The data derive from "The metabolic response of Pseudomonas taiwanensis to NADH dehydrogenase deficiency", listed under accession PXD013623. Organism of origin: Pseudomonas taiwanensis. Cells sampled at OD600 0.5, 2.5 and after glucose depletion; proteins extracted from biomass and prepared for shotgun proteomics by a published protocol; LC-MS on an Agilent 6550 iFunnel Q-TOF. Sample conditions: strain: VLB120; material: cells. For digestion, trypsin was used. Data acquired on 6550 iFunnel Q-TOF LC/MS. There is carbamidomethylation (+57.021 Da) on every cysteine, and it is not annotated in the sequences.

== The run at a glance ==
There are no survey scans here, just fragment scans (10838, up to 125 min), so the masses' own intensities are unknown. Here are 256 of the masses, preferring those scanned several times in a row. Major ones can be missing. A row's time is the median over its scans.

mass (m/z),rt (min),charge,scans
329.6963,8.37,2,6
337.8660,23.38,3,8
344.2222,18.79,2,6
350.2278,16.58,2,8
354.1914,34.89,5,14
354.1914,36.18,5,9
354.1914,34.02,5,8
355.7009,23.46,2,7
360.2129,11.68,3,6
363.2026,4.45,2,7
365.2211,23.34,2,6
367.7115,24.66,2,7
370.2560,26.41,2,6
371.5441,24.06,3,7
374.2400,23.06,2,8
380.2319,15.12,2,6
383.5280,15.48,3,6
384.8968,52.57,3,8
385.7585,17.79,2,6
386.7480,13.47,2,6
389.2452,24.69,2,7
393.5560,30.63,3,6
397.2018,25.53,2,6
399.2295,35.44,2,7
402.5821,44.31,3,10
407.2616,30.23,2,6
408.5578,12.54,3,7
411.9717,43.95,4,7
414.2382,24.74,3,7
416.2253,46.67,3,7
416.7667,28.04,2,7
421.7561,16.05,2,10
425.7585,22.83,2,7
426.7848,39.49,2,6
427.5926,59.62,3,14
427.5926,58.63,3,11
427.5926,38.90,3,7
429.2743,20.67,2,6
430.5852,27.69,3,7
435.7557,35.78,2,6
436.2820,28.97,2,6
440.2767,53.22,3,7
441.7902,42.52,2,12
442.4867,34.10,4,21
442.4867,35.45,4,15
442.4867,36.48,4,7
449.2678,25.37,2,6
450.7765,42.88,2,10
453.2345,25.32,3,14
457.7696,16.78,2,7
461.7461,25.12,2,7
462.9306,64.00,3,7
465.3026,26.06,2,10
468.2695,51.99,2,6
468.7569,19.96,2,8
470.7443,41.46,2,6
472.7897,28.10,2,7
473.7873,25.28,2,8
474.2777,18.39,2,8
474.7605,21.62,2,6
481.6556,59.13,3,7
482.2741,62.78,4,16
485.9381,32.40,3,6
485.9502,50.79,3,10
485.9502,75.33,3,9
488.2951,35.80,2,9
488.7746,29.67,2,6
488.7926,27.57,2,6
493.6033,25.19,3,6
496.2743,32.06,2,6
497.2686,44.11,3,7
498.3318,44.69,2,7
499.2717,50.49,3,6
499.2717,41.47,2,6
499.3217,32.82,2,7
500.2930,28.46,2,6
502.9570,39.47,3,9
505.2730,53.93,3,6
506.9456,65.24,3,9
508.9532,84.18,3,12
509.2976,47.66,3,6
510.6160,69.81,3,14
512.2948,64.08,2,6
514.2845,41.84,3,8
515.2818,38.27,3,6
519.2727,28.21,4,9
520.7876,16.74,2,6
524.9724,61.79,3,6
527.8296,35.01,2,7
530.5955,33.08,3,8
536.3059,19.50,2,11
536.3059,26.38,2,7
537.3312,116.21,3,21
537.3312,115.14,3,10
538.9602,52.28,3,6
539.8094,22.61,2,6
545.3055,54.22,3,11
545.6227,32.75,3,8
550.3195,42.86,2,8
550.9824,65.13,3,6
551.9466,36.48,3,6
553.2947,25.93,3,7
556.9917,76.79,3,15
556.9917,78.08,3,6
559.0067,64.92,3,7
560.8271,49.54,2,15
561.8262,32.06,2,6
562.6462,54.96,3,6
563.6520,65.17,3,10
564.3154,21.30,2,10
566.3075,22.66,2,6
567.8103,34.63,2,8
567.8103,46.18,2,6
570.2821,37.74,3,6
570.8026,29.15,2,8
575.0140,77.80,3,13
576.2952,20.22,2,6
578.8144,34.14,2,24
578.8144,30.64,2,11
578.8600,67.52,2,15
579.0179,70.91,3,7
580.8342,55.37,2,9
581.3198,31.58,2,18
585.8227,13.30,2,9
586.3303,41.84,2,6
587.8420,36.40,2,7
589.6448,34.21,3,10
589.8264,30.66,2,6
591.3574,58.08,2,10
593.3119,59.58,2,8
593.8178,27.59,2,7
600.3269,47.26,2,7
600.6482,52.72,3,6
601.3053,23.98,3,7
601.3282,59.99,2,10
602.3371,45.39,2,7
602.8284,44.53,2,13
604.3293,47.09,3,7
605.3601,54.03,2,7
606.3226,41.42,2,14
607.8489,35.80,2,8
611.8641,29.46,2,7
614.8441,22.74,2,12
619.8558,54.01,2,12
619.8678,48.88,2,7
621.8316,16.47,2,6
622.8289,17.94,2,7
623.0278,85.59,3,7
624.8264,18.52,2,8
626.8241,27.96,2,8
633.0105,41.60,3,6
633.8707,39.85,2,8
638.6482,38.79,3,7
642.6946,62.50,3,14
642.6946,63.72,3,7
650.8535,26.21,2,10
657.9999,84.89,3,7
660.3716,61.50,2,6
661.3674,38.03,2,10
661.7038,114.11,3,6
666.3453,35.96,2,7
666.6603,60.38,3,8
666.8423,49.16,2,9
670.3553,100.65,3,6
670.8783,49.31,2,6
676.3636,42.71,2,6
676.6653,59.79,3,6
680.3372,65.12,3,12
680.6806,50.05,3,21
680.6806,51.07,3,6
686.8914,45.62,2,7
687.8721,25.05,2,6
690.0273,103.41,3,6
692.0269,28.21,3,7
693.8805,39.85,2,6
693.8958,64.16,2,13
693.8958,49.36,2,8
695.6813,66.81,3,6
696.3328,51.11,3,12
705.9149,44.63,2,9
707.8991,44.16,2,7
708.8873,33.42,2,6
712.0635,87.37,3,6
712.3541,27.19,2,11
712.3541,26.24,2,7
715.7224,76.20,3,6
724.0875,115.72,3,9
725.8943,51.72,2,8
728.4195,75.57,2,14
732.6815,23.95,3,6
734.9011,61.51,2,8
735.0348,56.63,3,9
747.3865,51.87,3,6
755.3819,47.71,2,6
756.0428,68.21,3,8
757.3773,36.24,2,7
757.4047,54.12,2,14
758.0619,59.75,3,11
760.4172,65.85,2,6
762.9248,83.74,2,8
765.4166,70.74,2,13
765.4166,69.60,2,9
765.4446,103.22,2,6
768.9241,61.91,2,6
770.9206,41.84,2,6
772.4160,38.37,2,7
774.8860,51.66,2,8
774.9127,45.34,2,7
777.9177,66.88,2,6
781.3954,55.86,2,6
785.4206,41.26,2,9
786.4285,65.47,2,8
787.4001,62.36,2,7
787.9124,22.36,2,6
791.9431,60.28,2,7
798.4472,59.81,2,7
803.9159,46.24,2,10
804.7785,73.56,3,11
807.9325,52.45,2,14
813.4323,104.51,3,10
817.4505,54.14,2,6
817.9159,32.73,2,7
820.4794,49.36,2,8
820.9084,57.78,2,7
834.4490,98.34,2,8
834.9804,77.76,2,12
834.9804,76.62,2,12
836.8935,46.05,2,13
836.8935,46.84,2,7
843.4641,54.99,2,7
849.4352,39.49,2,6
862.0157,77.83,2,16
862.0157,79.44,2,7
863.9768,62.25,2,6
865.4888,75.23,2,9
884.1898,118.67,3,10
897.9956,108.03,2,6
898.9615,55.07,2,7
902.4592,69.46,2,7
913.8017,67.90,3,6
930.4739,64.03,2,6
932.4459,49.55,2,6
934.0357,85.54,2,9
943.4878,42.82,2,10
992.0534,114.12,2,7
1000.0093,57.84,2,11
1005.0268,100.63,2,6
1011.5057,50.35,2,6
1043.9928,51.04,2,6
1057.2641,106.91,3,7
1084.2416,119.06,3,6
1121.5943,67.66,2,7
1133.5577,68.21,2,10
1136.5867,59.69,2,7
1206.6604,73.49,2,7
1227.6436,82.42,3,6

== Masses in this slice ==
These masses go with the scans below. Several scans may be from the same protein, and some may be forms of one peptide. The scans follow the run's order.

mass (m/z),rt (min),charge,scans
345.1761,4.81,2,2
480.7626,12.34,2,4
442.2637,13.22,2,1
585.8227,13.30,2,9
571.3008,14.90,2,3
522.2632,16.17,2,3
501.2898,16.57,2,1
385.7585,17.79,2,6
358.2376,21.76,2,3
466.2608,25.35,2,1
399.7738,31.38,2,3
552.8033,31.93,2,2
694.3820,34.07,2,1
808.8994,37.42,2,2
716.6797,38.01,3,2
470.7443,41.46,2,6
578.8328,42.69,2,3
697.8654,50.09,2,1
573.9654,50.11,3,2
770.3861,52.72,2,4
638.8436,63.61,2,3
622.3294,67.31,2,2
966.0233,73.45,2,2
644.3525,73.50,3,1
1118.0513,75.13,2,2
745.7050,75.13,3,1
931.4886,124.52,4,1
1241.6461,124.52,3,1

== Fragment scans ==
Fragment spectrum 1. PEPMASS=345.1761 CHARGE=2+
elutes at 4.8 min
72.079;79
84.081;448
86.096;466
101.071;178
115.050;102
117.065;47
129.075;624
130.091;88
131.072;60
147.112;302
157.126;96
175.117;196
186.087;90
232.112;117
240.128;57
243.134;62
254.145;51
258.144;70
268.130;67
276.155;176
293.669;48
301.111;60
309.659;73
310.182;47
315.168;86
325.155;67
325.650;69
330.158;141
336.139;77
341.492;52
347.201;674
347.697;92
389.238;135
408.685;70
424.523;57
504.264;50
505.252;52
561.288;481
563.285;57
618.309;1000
Peak labels: 84.08: immonium K-NH3, 86.10: immonium L/I, 101.07: a2, 115.05: int. GG, 147.11: y1, 186.09: b3, 243.13: int. IE, 258.14: y2-H2O, 276.16: y2, 301.11: b4, 309.66: y6 2+, 389.24: y3, 504.26: y4, 561.29: y5, 618.31: y6
Matches: {"AGGDIEK": 0.99}
Protein: Elongation factor Ts (tsf, A0ABR6V547)

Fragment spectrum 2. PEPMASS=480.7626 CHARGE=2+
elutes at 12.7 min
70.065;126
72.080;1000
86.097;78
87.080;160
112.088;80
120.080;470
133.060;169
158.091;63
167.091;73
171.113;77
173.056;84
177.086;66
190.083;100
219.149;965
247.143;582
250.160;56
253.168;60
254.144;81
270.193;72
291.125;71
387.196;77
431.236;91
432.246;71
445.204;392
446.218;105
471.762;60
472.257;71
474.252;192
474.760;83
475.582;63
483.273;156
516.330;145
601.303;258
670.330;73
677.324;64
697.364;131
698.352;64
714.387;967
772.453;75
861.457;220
Peak labels: 70.07: immonium P, 72.08: immonium V, 86.10: immonium L/I, 112.09: immonium R-NH3, 120.08: immonium F, 133.06: y1, 173.06: y2-NH3, 190.08: y2, 219.15: a2, 247.14: b2, 270.19: int. LR, 291.13: y3, 431.24: y8 2+, 445.20: y5, 471.76: precursor-H2O 2+, 472.26: precursor-NH3 2+, 516.33: b4, 601.30: y6, 697.36: y7-NH3, 714.39: y7, 861.46: y8
Matches: {"VFLRPGTGN": 0.99}
Protein: Small ribosomal subunit protein uS9 (rpsI, A0ABR6V9B6)

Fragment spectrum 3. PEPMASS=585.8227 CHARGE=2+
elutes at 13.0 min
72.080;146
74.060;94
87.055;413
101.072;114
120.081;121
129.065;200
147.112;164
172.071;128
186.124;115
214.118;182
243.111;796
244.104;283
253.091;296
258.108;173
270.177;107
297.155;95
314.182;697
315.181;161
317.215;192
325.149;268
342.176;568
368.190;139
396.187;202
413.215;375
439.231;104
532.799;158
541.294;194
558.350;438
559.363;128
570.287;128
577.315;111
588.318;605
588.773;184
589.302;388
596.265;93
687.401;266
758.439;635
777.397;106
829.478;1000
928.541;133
Peak labels: 72.08: immonium V, 87.06: immonium N, 101.07: a2, 129.07: b2, 147.11: y1, 172.07: int. GN, 186.12: int. NV-CO, 214.12: int. NV, 243.11: b3, 258.11: int. AEG, 314.18: a4, 317.22: y3, 325.15: b4-NH3, 342.18: b4, 396.19: b5-NH3, 413.22: b5, 541.29: y12-H2O 2+, 558.35: y6, 577.32: precursor-NH3 2+, 596.27: b7-NH3, 687.40: y7, 758.44: y8, 829.48: y9, 928.54: y10
Matches: {"AGNVAAEGAIAVK": 0.99}
Protein: Elongation factor Ts (tsf, A0ABR6V547)

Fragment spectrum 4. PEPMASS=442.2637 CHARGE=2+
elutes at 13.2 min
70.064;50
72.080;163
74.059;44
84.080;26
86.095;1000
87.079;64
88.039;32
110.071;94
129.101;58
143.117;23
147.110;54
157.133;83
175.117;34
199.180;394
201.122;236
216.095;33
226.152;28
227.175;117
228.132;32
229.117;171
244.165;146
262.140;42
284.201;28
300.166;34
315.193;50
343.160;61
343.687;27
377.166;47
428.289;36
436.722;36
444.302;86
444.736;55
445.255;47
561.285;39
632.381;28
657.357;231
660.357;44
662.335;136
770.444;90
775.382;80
Peak labels: 70.06: immonium P, 84.08: immonium K-NH3, 86.10: immonium L/I, 88.04: immonium D, 129.10: y1-H2O, 147.11: y1, 199.18: a2, 201.12: int. DL-CO, 227.18: b2, 228.13: int. IN, 229.12: int. DL, 244.17: y2, 343.16: int. IND, 428.29: y4, 657.36: y6, 770.44: y7
Matches: {"IINDLAPK": 0.95}
Protein: Malate synthase G (glcB, A0ABR6VAP8)

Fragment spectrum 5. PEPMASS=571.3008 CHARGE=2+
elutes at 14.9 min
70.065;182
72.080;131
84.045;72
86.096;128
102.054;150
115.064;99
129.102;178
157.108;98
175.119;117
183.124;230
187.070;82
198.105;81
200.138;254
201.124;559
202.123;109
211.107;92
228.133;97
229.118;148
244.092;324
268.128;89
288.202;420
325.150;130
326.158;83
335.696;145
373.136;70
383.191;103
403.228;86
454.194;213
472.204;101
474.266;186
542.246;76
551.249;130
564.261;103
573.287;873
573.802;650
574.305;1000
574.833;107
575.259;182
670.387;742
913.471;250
Peak labels: 70.07: immonium P, 72.08: immonium V, 84.05: immonium E-H2O, 86.10: immonium L/I, 102.05: a1, 157.11: y1-H2O, 175.12: y1, 187.07: int. GE, 201.12: a2, 211.11: b2-H2O, 229.12: b2, 244.09: int. GGE, 268.13: b3-H2O, 288.20: y2, 325.15: b4-H2O, 335.70: y6 2+, 383.19: int. GEPV, 403.23: y3, 454.19: b5-H2O, 472.20: b5, 474.27: y4, 551.25: b6-H2O, 670.39: y6, 913.47: y9
Matches: {"EVGGEPVADLR": 0.90}
Protein: 3-phosphoshikimate 1-carboxyvinyltransferase (aroA, A0A7L9GPT7)

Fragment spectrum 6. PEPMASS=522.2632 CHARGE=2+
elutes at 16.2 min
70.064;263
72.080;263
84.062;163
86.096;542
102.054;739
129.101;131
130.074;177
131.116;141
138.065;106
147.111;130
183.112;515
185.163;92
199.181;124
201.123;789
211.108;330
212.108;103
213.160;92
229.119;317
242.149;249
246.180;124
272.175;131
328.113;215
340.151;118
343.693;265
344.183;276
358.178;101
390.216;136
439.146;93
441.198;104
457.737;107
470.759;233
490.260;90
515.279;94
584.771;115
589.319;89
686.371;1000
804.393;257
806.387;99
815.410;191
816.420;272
Peak labels: 70.06: immonium P, 72.08: immonium V, 86.10: immonium L/I, 102.05: a1, 129.10: y1-H2O, 147.11: y1, 185.16: int. LV-CO, 201.12: a2, 211.11: b2-H2O, 213.16: int. LV, 229.12: b2, 246.18: y2, 328.11: int. PDD, 340.15: b3-H2O, 343.69: y6 2+, 441.20: int. VEPD, 457.74: y8 2+, 589.32: y5, 686.37: y6, 815.41: y7
Matches: {"EVEPDDLVK": 0.99}
Protein: ATP-dependent Clp protease ATP-binding subunit ClpX (clpX, A0A7L9GA91)

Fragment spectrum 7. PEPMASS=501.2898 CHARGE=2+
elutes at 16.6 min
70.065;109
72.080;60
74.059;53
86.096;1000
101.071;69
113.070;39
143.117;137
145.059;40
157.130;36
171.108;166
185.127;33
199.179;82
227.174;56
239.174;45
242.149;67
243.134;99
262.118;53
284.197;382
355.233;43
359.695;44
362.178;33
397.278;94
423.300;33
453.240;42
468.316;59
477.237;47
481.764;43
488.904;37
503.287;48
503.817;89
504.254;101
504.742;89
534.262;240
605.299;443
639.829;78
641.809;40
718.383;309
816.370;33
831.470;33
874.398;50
Peak labels: 74.06: immonium T, 86.10: immonium L/I, 143.12: a2, 145.06: int. GS, 185.13: int. LA, 199.18: int. LI-CO, 227.17: int. LI, 242.15: int. LAG, 284.20: b3, 355.23: int. ILAG, 359.70: y8 2+, 397.28: b4, 468.32: b5, 477.24: y5, 534.26: y6, 605.30: y7, 718.38: y8, 831.47: y9
Matches: {"GLILAGGSGTR": 0.50, "GIILAGGSGTR": 0.50}
Mass alone cannot separate the I and L versions.
Protein: Glucose-1-phosphate thymidylyltransferase (rfbA, A0ABR6V723)

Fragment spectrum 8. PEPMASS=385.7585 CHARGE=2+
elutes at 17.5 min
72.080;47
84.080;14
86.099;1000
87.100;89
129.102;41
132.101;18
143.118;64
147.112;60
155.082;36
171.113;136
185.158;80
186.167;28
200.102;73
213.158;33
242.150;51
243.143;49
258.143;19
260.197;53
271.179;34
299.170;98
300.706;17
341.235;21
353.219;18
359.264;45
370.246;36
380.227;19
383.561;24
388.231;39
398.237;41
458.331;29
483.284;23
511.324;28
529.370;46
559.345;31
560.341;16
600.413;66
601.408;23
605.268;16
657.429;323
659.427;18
Peak labels: 72.08: immonium V, 84.08: immonium K-NH3, 129.10: y1-H2O, 143.12: a2, 147.11: y1, 171.11: b2, 200.10: int. GAA, 213.16: int. VL, 242.15: b3, 260.20: y2, 299.17: int. GAAV, 300.71: y6 2+, 359.26: y3, 458.33: y4, 511.32: b6, 529.37: y5, 600.41: y6, 657.43: y7
Matches: {"IGAAVVLK": 0.99}
Protein: Elongation factor Ts (tsf, A0ABR6V547)

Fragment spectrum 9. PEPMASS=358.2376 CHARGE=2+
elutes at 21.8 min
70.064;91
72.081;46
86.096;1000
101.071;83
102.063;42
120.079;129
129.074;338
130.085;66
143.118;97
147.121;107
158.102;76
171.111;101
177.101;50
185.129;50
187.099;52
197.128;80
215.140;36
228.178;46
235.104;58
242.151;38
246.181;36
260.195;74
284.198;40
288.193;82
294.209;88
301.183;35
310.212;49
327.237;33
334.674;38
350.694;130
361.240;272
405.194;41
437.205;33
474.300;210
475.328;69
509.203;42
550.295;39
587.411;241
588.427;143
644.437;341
Peak labels: 86.10: immonium L/I, 101.07: a2, 130.09: y1-NH3, 143.12: int. GL-CO, 171.11: int. GL, 197.13: int. IT-H2O, 215.14: int. IT, 242.15: b3, 260.20: y2, 284.20: int. GLI, 294.21: y5 2+, 361.24: y3, 587.41: y5, 644.44: y6
Matches: {"AGLITLK": 0.85}
Protein: MetQ/NlpA family ABC transporter substrate-binding protein (ICN73_07590, A0A7L9GJX9)

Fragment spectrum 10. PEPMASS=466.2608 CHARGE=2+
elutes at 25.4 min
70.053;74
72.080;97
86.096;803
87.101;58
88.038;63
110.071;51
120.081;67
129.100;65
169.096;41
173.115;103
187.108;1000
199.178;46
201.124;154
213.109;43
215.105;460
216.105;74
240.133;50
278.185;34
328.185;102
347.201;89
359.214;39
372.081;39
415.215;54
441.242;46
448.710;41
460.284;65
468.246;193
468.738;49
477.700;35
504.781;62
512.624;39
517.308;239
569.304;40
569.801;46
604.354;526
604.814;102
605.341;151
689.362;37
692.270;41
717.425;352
Peak labels: 72.08: immonium V, 86.10: immonium L/I, 87.10: immonium L/I isotope, 88.04: a1, 187.11: a2, 215.11: b2, 328.19: b3, 347.20: y3, 359.21: y7 2+, 415.22: b4, 460.28: y4, 517.31: y5, 717.43: y7
Matches: {"DVLSGLTAR": 0.98}
Protein: RNA polymerase sigma factor RpoD (rpoD, A0A7L9GI22)

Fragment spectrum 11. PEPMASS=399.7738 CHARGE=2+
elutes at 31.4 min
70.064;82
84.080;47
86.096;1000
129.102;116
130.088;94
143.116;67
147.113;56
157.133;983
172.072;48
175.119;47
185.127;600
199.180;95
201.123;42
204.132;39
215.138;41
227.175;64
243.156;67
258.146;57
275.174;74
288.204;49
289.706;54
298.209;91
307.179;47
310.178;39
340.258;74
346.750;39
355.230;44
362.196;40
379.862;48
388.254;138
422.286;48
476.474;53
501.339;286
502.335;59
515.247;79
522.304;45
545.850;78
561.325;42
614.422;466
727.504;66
Peak labels: 84.08: immonium K-NH3, 86.10: immonium L/I, 129.10: y1-H2O, 130.09: y1-NH3, 147.11: y1, 157.13: a2, 185.13: b2, 199.18: int. LI-CO, 227.18: int. LI, 258.15: y2-NH3, 275.17: y2, 298.21: b3, 340.26: int. LIL, 355.23: int. LLQ, 388.25: y3, 501.34: y4, 614.42: y5, 727.50: y6
Matches: {"ALILLQK": 0.50, "ALLLLQK": 0.50}
Mass alone cannot separate the I and L versions.
Protein: MetQ/NlpA family ABC transporter substrate-binding protein (ICN73_07590, A0A7L9GJX9)

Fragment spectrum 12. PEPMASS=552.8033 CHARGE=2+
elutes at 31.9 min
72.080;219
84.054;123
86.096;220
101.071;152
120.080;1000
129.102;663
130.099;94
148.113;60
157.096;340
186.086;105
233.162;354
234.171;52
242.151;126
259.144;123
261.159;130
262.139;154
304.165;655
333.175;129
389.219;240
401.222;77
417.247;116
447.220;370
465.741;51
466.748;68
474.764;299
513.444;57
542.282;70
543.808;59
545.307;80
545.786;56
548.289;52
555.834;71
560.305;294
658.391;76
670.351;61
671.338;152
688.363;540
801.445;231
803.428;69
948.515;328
Peak labels: 72.08: immonium V, 86.10: immonium L/I, 101.07: immonium Q, 120.08: immonium F, 129.10: a2, 157.10: b2, 186.09: int. NA, 242.15: int. LQ, 261.16: int. FL, 262.14: y2, 304.17: b3, 333.18: y3, 389.22: int. FLQ, 401.22: y7 2+, 417.25: b4, 447.22: y4, 474.76: y8 2+, 543.81: precursor-H2O 2+, 545.31: b5, 560.31: y5, 658.39: b6, 670.35: y6-H2O, 671.34: y6-NH3, 688.36: y6, 801.45: y7, 948.52: y8
Matches: {"GVFLQLNADK": 0.99}
Protein: Elongation factor Ts (tsf, A0ABR6V547)

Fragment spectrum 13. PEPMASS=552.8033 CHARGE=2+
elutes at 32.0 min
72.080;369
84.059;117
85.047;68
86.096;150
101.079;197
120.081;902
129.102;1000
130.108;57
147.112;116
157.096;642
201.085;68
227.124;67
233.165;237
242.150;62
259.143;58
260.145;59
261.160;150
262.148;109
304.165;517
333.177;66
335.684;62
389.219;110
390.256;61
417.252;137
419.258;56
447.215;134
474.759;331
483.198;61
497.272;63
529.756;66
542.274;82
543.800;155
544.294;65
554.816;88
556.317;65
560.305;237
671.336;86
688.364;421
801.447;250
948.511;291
The same precursor as scan 12 and at about the same time. The peaks in common include scan 12's b4, y3, y4, y5, y6, y7, y8 and y8 2+.
Peak labels: 72.08: immonium V, 86.10: immonium L/I, 120.08: immonium F, 129.10: a2, 130.11: a2 isotope, 147.11: y1, 157.10: b2, 233.17: int. FL-CO, 242.15: int. LQ, 261.16: int. FL, 304.17: b3, 333.18: y3, 335.68: y6-H2O 2+, 389.22: int. FLQ, 417.25: b4, 447.22: y4, 474.76: y8 2+, 543.80: precursor-H2O 2+, 544.29: precursor-NH3 2+, 560.31: y5, 671.34: y6-NH3, 688.36: y6, 801.45: y7, 948.51: y8
Matches: {"GVFLQLNADK": 0.99}
Protein: Elongation factor Ts (tsf, A0ABR6V547)

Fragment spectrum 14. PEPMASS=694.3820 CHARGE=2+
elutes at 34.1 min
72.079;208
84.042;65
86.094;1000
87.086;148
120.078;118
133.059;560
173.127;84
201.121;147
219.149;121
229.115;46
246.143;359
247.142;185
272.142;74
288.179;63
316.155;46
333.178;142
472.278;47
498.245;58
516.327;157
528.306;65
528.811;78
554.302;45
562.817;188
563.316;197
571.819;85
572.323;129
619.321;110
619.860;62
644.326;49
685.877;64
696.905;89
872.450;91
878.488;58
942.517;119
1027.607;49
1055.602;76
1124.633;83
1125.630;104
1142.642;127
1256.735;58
Against scan 2, the neutral mass is about 427.24 Da heavier. Recurring here: that scan's b2, b4 and y1. Shifted by that mass: scan 2's y5 to 872.45 (y9 here).
Peak labels: 72.08: immonium V, 86.09: immonium L/I, 120.08: immonium F, 133.06: y1, 219.15: a2, 229.12: y2-NH3, 246.14: y2, 247.14: b2, 316.16: y3-NH3, 333.18: y3, 516.33: b4, 528.31: b10 2+, 528.81: b10 2+ isotope, 562.82: b11-H2O 2+, 563.32: b11-NH3 2+, 571.82: b11 2+, 619.86: b12-NH3 2+, 685.88: precursor-NH3 2+, 872.45: y9, 942.52: b9, 1027.61: a10, 1055.60: b10, 1124.63: b11-H2O, 1125.63: b11-H2O isotope, 1142.64: b11
Matches: {"VFLRPGTGNISIN": 0.99}
Protein: Small ribosomal subunit protein uS9 (rpsI, A0ABR6V9B6)

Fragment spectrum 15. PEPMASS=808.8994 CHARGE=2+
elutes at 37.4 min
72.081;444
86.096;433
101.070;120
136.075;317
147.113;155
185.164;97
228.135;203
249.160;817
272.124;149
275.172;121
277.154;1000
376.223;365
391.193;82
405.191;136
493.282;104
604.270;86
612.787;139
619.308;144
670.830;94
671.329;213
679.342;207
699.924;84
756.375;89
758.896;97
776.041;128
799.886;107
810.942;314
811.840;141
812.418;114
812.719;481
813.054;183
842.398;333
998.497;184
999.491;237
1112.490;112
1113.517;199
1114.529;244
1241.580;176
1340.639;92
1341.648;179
Peak labels: 72.08: immonium V, 86.10: immonium L/I, 101.07: immonium Q, 136.08: immonium Y, 147.11: y1, 228.14: int. VQ, 249.16: a2, 272.12: int. DGV, 275.17: y2, 277.15: b2, 376.22: b3, 493.28: y4, 612.79: y11-NH3 2+, 619.31: b5, 670.83: y12 2+, 679.34: y6, 799.89: precursor-H2O 2+, 842.40: y7, 998.50: y9, 1113.52: y10, 1114.53: y10 isotope, 1241.58: y11, 1340.64: y12
Matches: {"IYVQDGVYDAFAQK": 0.99}
Protein: NADP-dependent succinate-semialdehyde dehydrogenase (gabD, A0A7L9GIP2)

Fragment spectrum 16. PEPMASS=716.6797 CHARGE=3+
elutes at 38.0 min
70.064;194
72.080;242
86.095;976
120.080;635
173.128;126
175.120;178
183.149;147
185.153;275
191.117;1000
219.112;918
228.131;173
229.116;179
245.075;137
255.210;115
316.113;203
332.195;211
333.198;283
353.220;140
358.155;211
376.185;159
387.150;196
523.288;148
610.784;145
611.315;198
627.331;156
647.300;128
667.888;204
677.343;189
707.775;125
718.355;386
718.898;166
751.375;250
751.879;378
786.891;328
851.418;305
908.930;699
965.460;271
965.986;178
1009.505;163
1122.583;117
Peak labels: 70.06: immonium P, 72.08: immonium V, 86.10: immonium L/I, 120.08: immonium F, 175.12: y1, 191.12: a2, 219.11: b2, 229.12: int. LD, 245.08: int. DE, 316.11: int. DEA, 332.20: b3, 353.22: int. AAPL, 376.19: int. FLD, 387.15: int. DEAA, 610.78: y12 2+, 647.30: b6, 751.38: y15 2+, 751.88: y15 2+ isotope, 786.89: y16 2+, 851.42: y17 2+, 908.93: y18 2+, 965.46: y19 2+
Matches: {"AFLDEAAPLAAGSHVDSTGYR": 0.90}
Protein: Malate synthase G (glcB, A0ABR6VAP8)

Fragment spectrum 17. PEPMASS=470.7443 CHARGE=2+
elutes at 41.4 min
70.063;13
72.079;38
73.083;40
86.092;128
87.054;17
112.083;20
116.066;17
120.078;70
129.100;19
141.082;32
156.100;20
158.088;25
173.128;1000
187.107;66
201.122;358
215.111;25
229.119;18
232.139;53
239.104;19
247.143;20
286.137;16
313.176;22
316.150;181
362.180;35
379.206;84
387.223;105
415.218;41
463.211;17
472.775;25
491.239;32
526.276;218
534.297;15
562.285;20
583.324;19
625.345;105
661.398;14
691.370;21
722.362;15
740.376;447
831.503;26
Peak labels: 72.08: immonium V, 173.13: a2, 201.12: b2, 215.11: y2-NH3, 229.12: int. LD, 232.14: y2, 247.14: int. VF, 313.18: y5 2+, 316.15: b3, 362.18: y3-NH3, 379.21: y3, 387.22: a4, 415.22: b4, 526.28: y4, 562.29: b5, 625.35: y5, 722.36: y6-H2O, 740.38: y6
Matches: {"SLDVFFGR": 0.99}
Protein: Small ribosomal subunit protein uS9 (rpsI, A0ABR6V9B6)

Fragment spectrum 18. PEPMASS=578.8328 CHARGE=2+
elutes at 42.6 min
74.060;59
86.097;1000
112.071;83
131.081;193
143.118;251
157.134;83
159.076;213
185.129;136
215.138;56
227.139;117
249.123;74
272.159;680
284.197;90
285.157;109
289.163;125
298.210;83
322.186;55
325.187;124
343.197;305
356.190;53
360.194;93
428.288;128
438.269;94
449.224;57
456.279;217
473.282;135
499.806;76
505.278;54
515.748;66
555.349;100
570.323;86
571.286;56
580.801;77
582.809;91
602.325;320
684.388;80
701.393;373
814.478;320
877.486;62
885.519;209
Peak labels: 86.10: immonium L/I, 131.08: a2, 157.13: int. AL-CO, 159.08: b2, 185.13: int. AL, 272.16: b3, 284.20: int. ALV, 289.16: y2, 298.21: int. LAL, 325.19: b4-H2O, 343.20: b4, 360.19: y3, 428.29: a5, 438.27: b5-H2O, 456.28: b5, 473.28: y4, 499.81: y9 2+, 555.35: b6, 570.32: precursor-NH3 2+, 602.33: y5, 684.39: b7, 701.39: y6, 814.48: y7, 885.52: y8
Matches: {"SALALVELANR": 0.99}
Protein: a variant or close relative of NADP-dependent succinate-semialdehyde dehydrogenase (gabD, A0A7L9GIP2)

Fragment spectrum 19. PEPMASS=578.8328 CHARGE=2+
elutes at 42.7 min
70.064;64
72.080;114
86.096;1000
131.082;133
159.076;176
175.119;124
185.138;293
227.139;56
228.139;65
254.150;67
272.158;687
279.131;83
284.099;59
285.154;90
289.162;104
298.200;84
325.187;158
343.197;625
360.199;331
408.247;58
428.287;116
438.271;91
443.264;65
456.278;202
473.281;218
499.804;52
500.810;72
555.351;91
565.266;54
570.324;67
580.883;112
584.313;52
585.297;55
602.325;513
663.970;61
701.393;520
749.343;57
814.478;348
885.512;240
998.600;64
The same precursor as scan 18 and at about the same time. Shared peaks include scan 18's y2, y3, y4, y5, y6, y7, y8 and y9 2+.
Peak labels: 72.08: immonium V, 86.10: immonium L/I, 131.08: a2, 159.08: b2, 175.12: y1, 254.15: b3-H2O, 272.16: b3, 289.16: y2, 325.19: b4-H2O, 343.20: b4, 360.20: y3, 428.29: a5, 438.27: b5-H2O, 443.26: y8 2+, 456.28: b5, 473.28: y4, 499.80: y9 2+, 555.35: b6, 570.32: precursor-NH3 2+, 584.31: y5-H2O, 585.30: y5-NH3, 602.33: y5, 701.39: y6, 814.48: y7, 885.51: y8, 998.60: y9
Matches: {"SALALVELANR": 0.99}
Protein: a variant or close relative of NADP-dependent succinate-semialdehyde dehydrogenase (gabD, A0A7L9GIP2)

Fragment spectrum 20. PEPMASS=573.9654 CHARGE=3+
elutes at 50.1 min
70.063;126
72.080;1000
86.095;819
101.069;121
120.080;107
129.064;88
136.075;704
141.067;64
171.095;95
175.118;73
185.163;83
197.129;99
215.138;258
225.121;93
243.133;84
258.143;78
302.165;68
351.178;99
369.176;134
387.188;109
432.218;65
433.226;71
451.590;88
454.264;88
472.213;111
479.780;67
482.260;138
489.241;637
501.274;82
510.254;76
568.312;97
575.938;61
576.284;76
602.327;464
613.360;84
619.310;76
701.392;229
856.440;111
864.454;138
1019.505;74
Peak labels: 72.08: immonium V, 86.10: immonium L/I, 136.08: immonium Y, 175.12: y1, 215.14: a2, 225.12: b2-H2O, 243.13: b2, 258.14: int. ISG, 369.18: b4-H2O, 387.19: b4, 432.22: y3, 472.21: y4-NH3, 482.26: b5-H2O, 489.24: y4, 602.33: y5, 613.36: b6, 701.39: y6, 856.44: b8, 864.45: y7, 1019.51: b9
Matches: {"EISGILDQYVIGQER": 0.99}
Protein: ATP-dependent Clp protease ATP-binding subunit ClpX (clpX, A0A7L9GA91)

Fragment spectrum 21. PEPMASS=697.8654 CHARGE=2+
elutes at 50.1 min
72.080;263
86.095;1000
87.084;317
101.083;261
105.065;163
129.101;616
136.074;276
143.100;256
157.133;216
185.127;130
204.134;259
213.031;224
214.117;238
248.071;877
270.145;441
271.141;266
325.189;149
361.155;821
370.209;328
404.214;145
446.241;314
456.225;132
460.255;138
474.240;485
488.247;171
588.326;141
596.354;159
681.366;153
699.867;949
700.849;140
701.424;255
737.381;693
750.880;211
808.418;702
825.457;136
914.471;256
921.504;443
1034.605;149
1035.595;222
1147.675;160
Peak labels: 86.10: immonium L/I, 129.10: y1-H2O, 136.07: immonium Y, 157.13: int. LA-CO, 185.13: int. LA, 204.13: y2, 248.07: b2, 361.16: b3, 404.21: y4, 446.24: a4, 456.23: b4-H2O, 474.24: b4, 737.38: y7, 808.42: y8, 921.50: y9, 1147.68: y11
Matches: {"SCLLLAGLYAEGK": 0.99}
Protein: 3-phosphoshikimate 1-carboxyvinyltransferase (aroA, A0A7L9GPT7)

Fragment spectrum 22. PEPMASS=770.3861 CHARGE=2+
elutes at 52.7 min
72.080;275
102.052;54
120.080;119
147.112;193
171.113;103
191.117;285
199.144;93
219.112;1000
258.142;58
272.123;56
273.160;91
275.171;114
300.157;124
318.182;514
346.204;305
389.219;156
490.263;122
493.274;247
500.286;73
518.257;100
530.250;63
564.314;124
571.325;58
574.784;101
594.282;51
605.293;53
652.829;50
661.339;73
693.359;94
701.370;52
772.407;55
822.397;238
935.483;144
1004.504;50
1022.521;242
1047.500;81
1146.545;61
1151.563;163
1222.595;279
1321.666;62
Peak labels: 72.08: immonium V, 120.08: immonium F, 147.11: y1, 171.11: int. VA, 191.12: a2, 219.11: b2, 258.14: y2-NH3, 275.17: y2, 300.16: int. VAE, 318.18: b3, 346.20: y3, 389.22: b4, 490.26: a5, 493.27: y4, 518.26: b5, 564.31: y5, 605.29: b6, 652.83: y12-NH3 2+, 661.34: y12 2+, 693.36: y6, 822.40: y7, 935.48: y8, 1004.50: y9-H2O, 1022.52: y9, 1047.50: b10, 1151.56: y10, 1222.60: y11, 1321.67: y12
Matches: {"AFVAESIEEAFAQK": 0.99}
Protein: Elongation factor Ts (tsf, A0ABR6V547)

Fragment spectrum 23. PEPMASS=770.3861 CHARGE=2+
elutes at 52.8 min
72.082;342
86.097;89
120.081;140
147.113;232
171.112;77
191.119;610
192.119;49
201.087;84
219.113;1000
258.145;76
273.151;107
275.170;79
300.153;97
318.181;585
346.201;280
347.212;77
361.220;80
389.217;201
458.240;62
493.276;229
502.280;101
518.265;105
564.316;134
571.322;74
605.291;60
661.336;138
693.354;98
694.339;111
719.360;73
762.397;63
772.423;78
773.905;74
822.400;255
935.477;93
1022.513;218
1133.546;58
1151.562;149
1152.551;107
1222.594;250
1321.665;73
The same precursor as scan 22 and at about the same time. Recurring here: scan 22's y6, y7, y8, y9, y10, y11, y12 and y12 2+.
Peak labels: 72.08: immonium V, 86.10: immonium L/I, 120.08: immonium F, 147.11: y1, 171.11: int. VA, 191.12: a2, 201.09: int. AE, 219.11: b2, 258.15: y2-NH3, 275.17: y2, 300.15: int. VAE, 318.18: b3, 361.22: a4, 389.22: b4, 493.28: y4, 518.27: b5, 564.32: y5, 605.29: b6, 661.34: y12 2+, 693.35: y6, 822.40: y7, 935.48: y8, 1022.51: y9, 1133.55: y10-H2O, 1151.56: y10, 1222.59: y11, 1321.67: y12
Matches: {"AFVAESIEEAFAQK": 0.99}
Protein: Elongation factor Ts (tsf, A0ABR6V547)

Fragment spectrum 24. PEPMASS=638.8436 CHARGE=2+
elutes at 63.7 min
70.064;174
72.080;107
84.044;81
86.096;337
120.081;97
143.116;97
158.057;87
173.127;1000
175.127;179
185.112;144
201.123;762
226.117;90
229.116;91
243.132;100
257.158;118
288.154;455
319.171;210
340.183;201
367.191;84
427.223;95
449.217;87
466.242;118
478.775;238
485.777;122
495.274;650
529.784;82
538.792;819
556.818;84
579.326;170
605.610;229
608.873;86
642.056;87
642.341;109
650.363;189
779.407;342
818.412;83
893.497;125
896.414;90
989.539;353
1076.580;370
Peak labels: -
Matches: unidentified

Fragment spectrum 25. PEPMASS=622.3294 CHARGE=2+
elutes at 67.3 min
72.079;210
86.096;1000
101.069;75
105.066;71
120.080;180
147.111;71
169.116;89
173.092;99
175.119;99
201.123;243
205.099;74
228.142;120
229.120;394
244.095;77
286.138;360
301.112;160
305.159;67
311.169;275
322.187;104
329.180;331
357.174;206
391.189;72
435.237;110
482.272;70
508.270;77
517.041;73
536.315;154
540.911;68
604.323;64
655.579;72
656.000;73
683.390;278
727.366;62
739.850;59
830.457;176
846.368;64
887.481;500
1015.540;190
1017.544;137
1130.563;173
Peak labels: 86.10: immonium L/I, 120.08: immonium F, 175.12: y1, 201.12: a2, 205.10: int. GF, 229.12: b2, 244.10: int. DGA, 286.14: b3, 301.11: int. DGAG, 305.16: y2-NH3, 322.19: y2, 329.18: a4, 357.17: b4, 435.24: y7-H2O 2+, 508.27: y9 2+, 536.32: y4, 683.39: y5, 830.46: y6, 887.48: y7, 1015.54: y9, 1130.56: y10
Matches: {"LDGAGFFTIFR": 0.90}
Protein: Carbohydrate ABC transporter permease (HU747_07635, A0ABR6V4N4)

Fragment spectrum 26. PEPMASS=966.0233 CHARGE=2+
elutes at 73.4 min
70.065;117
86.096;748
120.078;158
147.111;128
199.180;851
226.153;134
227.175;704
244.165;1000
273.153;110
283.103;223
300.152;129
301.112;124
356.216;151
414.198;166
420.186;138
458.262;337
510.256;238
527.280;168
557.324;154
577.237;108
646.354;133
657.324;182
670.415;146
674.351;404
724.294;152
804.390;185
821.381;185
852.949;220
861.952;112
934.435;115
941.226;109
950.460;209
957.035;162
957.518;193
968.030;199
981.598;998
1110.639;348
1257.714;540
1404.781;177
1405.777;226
Peak labels: 70.07: immonium P, 86.10: immonium L/I, 120.08: immonium F, 147.11: y1, 199.18: a2, 226.15: y2-H2O, 227.18: b2, 244.17: y2, 283.10: int. EGN-H2O, 301.11: int. EGN, 356.22: b3, 414.20: int. IEGN, 458.26: y4, 510.26: b5-NH3, 527.28: b5, 557.32: y5, 646.35: a6, 657.32: b6-NH3, 670.42: y6, 674.35: b6, 804.39: b7-NH3, 852.95: y15 2+, 950.46: b8, 957.04: precursor-H2O 2+, 957.52: precursor-NH3 2+, 981.60: y9, 1110.64: y10, 1257.71: y11, 1404.78: y12, 1405.78: y12 isotope
Matches: {"LIEGNFFEPTILVDVPK": 0.60, "IIEGNFFEPTILVDVPK": 0.35}
Mass alone cannot separate the I and L versions.
Protein: NADP-dependent succinate-semialdehyde dehydrogenase (gabD, A0A7L9GIP2)

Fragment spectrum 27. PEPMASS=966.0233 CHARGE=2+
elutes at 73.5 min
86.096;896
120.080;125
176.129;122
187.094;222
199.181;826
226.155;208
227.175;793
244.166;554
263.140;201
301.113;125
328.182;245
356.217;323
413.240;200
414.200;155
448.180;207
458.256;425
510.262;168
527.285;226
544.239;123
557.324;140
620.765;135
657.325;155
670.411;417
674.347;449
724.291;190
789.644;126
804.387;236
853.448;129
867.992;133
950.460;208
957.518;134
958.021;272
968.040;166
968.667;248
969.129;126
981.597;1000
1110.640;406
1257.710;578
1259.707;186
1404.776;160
Peak labels: 86.10: immonium L/I, 120.08: immonium F, 199.18: a2, 226.16: y2-H2O, 227.18: b2, 244.17: y2, 301.11: int. EGN, 356.22: b3, 413.24: b4, 414.20: int. IEGN, 448.18: int. EGNF, 458.26: y4, 527.29: b5, 557.32: y5, 657.33: b6-NH3, 670.41: y6, 674.35: b6, 804.39: b7-NH3, 950.46: b8, 957.52: precursor-NH3 2+, 958.02: precursor-NH3 2+ isotope, 981.60: y9, 1110.64: y10, 1257.71: y11, 1404.78: y12
Matches: {"LIEGNFFEPTILVDVPK": 0.60, "IIEGNFFEPTILVDVPK": 0.35}
Mass alone cannot separate the I and L versions.
Protein: NADP-dependent succinate-semialdehyde dehydrogenase (gabD, A0A7L9GIP2)

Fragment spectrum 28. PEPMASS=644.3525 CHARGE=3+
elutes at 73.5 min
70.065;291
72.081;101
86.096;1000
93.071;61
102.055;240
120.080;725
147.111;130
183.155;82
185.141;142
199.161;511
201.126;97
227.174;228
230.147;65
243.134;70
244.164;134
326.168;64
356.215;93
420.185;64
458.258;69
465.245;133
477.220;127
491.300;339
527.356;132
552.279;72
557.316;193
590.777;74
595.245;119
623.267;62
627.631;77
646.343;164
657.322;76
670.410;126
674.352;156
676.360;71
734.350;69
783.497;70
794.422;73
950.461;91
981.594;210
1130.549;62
Peak labels: 70.07: immonium P, 72.08: immonium V, 86.10: immonium L/I, 102.06: immonium E, 120.08: immonium F, 147.11: y1, 227.17: b2, 243.13: int. IE, 244.16: y2, 356.22: b3, 458.26: y4, 491.30: y9 2+, 657.32: b6-NH3, 670.41: y6, 674.35: b6, 783.50: y7, 950.46: b8, 981.59: y9, 1130.55: b10-H2O
Matches: {"LIEGNFFEPTILVDVPK": 0.60, "IIEGNFFEPTILVDVPK": 0.35}
Mass alone cannot separate the I and L versions.
Protein: NADP-dependent succinate-semialdehyde dehydrogenase (gabD, A0A7L9GIP2)

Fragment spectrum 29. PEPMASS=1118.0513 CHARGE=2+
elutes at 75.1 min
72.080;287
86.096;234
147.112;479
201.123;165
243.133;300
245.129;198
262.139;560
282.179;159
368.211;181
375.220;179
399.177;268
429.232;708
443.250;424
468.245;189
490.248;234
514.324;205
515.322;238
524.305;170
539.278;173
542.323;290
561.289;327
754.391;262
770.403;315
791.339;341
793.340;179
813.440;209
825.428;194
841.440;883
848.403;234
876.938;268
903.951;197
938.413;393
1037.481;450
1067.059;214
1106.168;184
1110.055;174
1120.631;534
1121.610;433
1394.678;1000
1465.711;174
Peak labels: 72.08: immonium V, 86.10: immonium L/I, 147.11: y1, 201.12: int. SL, 243.13: int. LE, 245.13: int. PF, 262.14: y2, 282.18: b3-H2O, 375.22: y3, 429.23: b4, 443.25: int. SLEL, 490.25: y4, 514.32: a5, 524.31: b5-H2O, 542.32: b5, 561.29: y5, 770.40: b8, 791.34: y7, 813.44: a9, 841.44: b9, 903.95: y17 2+, 938.41: y8, 1037.48: y9, 1394.68: y12, 1465.71: y13
Matches: {"VSLELGGNAPFIVFDDADLDK": 0.99}
Protein: NADP-dependent succinate-semialdehyde dehydrogenase (gabD, A0A7L9GIP2)

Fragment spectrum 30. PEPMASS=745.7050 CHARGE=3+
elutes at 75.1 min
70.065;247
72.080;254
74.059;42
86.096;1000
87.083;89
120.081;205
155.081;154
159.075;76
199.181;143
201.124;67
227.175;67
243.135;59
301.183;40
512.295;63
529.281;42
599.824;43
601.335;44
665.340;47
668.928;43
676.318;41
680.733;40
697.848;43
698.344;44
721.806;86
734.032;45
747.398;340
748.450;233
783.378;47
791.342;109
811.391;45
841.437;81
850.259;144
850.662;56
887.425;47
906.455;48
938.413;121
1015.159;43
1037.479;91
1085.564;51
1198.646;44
Same neutral mass as scan 29, in a different charge state and at about the same time. Recurring here: scan 29's b9, y7, y8 and y9.
Peak labels: 70.07: immonium P, 72.08: immonium V, 74.06: y1 2+, 86.10: immonium L/I, 120.08: immonium F, 201.12: int. SL, 243.14: int. LE, 676.32: y6, 697.85: y12 2+, 698.34: y12 2+ isotope, 791.34: y7, 841.44: b9, 938.41: y8, 1037.48: y9, 1085.56: b11, 1198.65: b12
Matches: {"VSLELGGNAPFIVFDDADLDK": 0.90}
Protein: NADP-dependent succinate-semialdehyde dehydrogenase (gabD, A0A7L9GIP2)

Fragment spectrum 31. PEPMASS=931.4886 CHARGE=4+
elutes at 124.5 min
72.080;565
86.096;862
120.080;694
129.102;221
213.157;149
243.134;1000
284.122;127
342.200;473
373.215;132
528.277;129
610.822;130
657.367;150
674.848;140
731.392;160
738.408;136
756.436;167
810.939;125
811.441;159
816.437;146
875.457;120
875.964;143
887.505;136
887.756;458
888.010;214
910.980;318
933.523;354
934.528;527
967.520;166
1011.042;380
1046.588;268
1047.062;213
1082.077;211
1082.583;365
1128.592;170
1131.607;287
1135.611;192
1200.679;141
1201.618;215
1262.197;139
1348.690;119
Peak labels: 72.08: immonium V, 86.10: immonium L/I, 120.08: immonium F, 243.13: b2, 284.12: int. PAD, 342.20: b3, 373.22: y3, 657.37: y6, 738.41: b7, 756.44: y7, 810.94: y15 2+, 811.44: y15 2+ isotope, 875.46: y16 2+, 875.96: y16 2+ isotope, 910.98: y17 2+, 967.52: y18 2+, 1011.04: y19 2+, 1082.08: y21 2+, 1082.58: y21 2+ isotope, 1131.61: y22 2+, 1135.61: y10, 1201.62: b12, 1348.69: b13
Matches: {"IEVPADISSAAFFLVAASIAEGSELVLEHVGINPTR": 0.90}
Protein: 3-phosphoshikimate 1-carboxyvinyltransferase (aroA, A0A7L9GPT7)

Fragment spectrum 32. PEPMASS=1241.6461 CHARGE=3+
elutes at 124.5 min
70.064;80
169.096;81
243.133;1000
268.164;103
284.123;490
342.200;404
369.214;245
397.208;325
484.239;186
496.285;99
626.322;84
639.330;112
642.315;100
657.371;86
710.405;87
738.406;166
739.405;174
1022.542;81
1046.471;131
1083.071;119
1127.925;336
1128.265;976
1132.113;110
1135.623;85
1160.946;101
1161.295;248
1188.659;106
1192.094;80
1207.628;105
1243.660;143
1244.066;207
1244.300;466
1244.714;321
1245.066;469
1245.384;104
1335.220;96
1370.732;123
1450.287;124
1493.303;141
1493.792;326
Same neutral mass as scan 31, in a different charge state and at about the same time. The peaks in common include scan 31's b2, b3, b7, y6 and y10.
Peak labels: 70.06: immonium P, 243.13: b2, 268.16: int. VPA, 284.12: int. PAD, 342.20: b3, 397.21: int. EVPA, 484.24: int. PADIS, 657.37: y6, 710.41: a7, 738.41: b7, 739.41: y7-NH3, 1022.54: y9, 1127.93: y33 3+, 1128.27: y33 3+ isotope, 1135.62: y10, 1160.95: y34 3+, 1335.22: y25 2+, 1370.73: y26 2+, 1493.30: y29 2+, 1493.79: y29 2+ isotope
Matches: {"IEVPADISSAAFFLVAASIAEGSELVLEHVGINPTR": 0.60}
Protein: 3-phosphoshikimate 1-carboxyvinyltransferase (aroA, A0A7L9GPT7), if the peptide is right

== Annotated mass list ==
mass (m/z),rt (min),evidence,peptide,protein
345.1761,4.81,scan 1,AGGDIEK,tsf
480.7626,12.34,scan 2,VFLRPGTGN,rpsI
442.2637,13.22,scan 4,IINDLAPK,glcB
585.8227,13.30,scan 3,AGNVAAEGAIAVK,tsf
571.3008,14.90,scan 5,EVGGEPVADLR,aroA
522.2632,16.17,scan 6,EVEPDDLVK,clpX
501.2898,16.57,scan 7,GLILAGGSGTR (I or L uncertain),rfbA
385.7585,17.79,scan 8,IGAAVVLK,tsf
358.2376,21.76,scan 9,AGLITLK,MetQ/NlpA family ABC transporter substrate-binding protein (A0A7L9GJX9)
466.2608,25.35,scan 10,DVLSGLTAR,rpoD
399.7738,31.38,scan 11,ALILLQK (I or L uncertain),MetQ/NlpA family ABC transporter substrate-binding protein (A0A7L9GJX9)
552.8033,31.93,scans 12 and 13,GVFLQLNADK,tsf
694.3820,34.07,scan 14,VFLRPGTGNISIN,rpsI
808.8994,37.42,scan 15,IYVQDGVYDAFAQK,gabD
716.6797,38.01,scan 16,AFLDEAAPLAAGSHVDSTGYR,glcB
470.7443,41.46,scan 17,SLDVFFGR,rpsI
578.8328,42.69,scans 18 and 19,SALALVELANR,a variant or close relative of gabD
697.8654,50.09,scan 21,SCLLLAGLYAEGK,aroA
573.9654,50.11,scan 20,EISGILDQYVIGQER,clpX
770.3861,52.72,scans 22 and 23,AFVAESIEEAFAQK,tsf
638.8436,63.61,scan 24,not assigned,-
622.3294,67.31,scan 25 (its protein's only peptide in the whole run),LDGAGFFTIFR,Carbohydrate ABC transporter permease (A0ABR6V4N4) (rests on one peptide)
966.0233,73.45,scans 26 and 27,LIEGNFFEPTILVDVPK (I or L uncertain),gabD
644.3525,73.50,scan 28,LIEGNFFEPTILVDVPK (I or L uncertain),gabD
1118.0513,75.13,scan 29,VSLELGGNAPFIVFDDADLDK,gabD
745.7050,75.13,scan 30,VSLELGGNAPFIVFDDADLDK,gabD
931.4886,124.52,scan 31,IEVPADISSAAFFLVAASIAEGSELVLEHVGINPTR,aroA
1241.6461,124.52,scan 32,IEVPADISSAAFFLVAASIAEGSELVLEHVGINPTR (uncertain),"aroA, if the peptide is right"

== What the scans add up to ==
- Scans 1, 3, 8, 12, 13, 22 and 23: 5 peptides of Elongation factor Ts (tsf, A0ABR6V547). These scans cover residues 30-36, 53-65, 91-104, 152-159 and 196-205 of its 287 residues.
- Scans 2, 14 and 17: 3 peptides of Small ribosomal subunit protein uS9 (rpsI, A0ABR6V9B6). These scans cover residues 19-31 and 34-41 of its 130 residues.
- Scans 4 and 16: 2 peptides of Malate synthase G (glcB, A0ABR6VAP8). These scans cover residues 42-49 and 174-194 of its 725 residues.
- Scans 5, 21 and 31: 3 peptides of 3-phosphoshikimate 1-carboxyvinyltransferase (aroA, A0A7L9GPT7). These scans cover residues 483-495, 539-574 and 595-605 of its 746 residues. Scan 32 may belong here too.
- Scans 6 and 20: 2 peptides of ATP-dependent Clp protease ATP-binding subunit ClpX (clpX, A0A7L9GA91). These scans cover residues 70-84 and 290-298 of its 427 residues.
- Scans 9 and 11: 2 peptides of MetQ/NlpA family ABC transporter substrate-binding protein (ICN73_07590, A0A7L9GJX9). These scans cover residues 137-150 of its 261 residues.
- Scans 15, 18, 19, 26, 27, 28, 29 and 30: 4 peptides of NADP-dependent succinate-semialdehyde dehydrogenase (gabD, A0A7L9GIP2) or of its close relatives.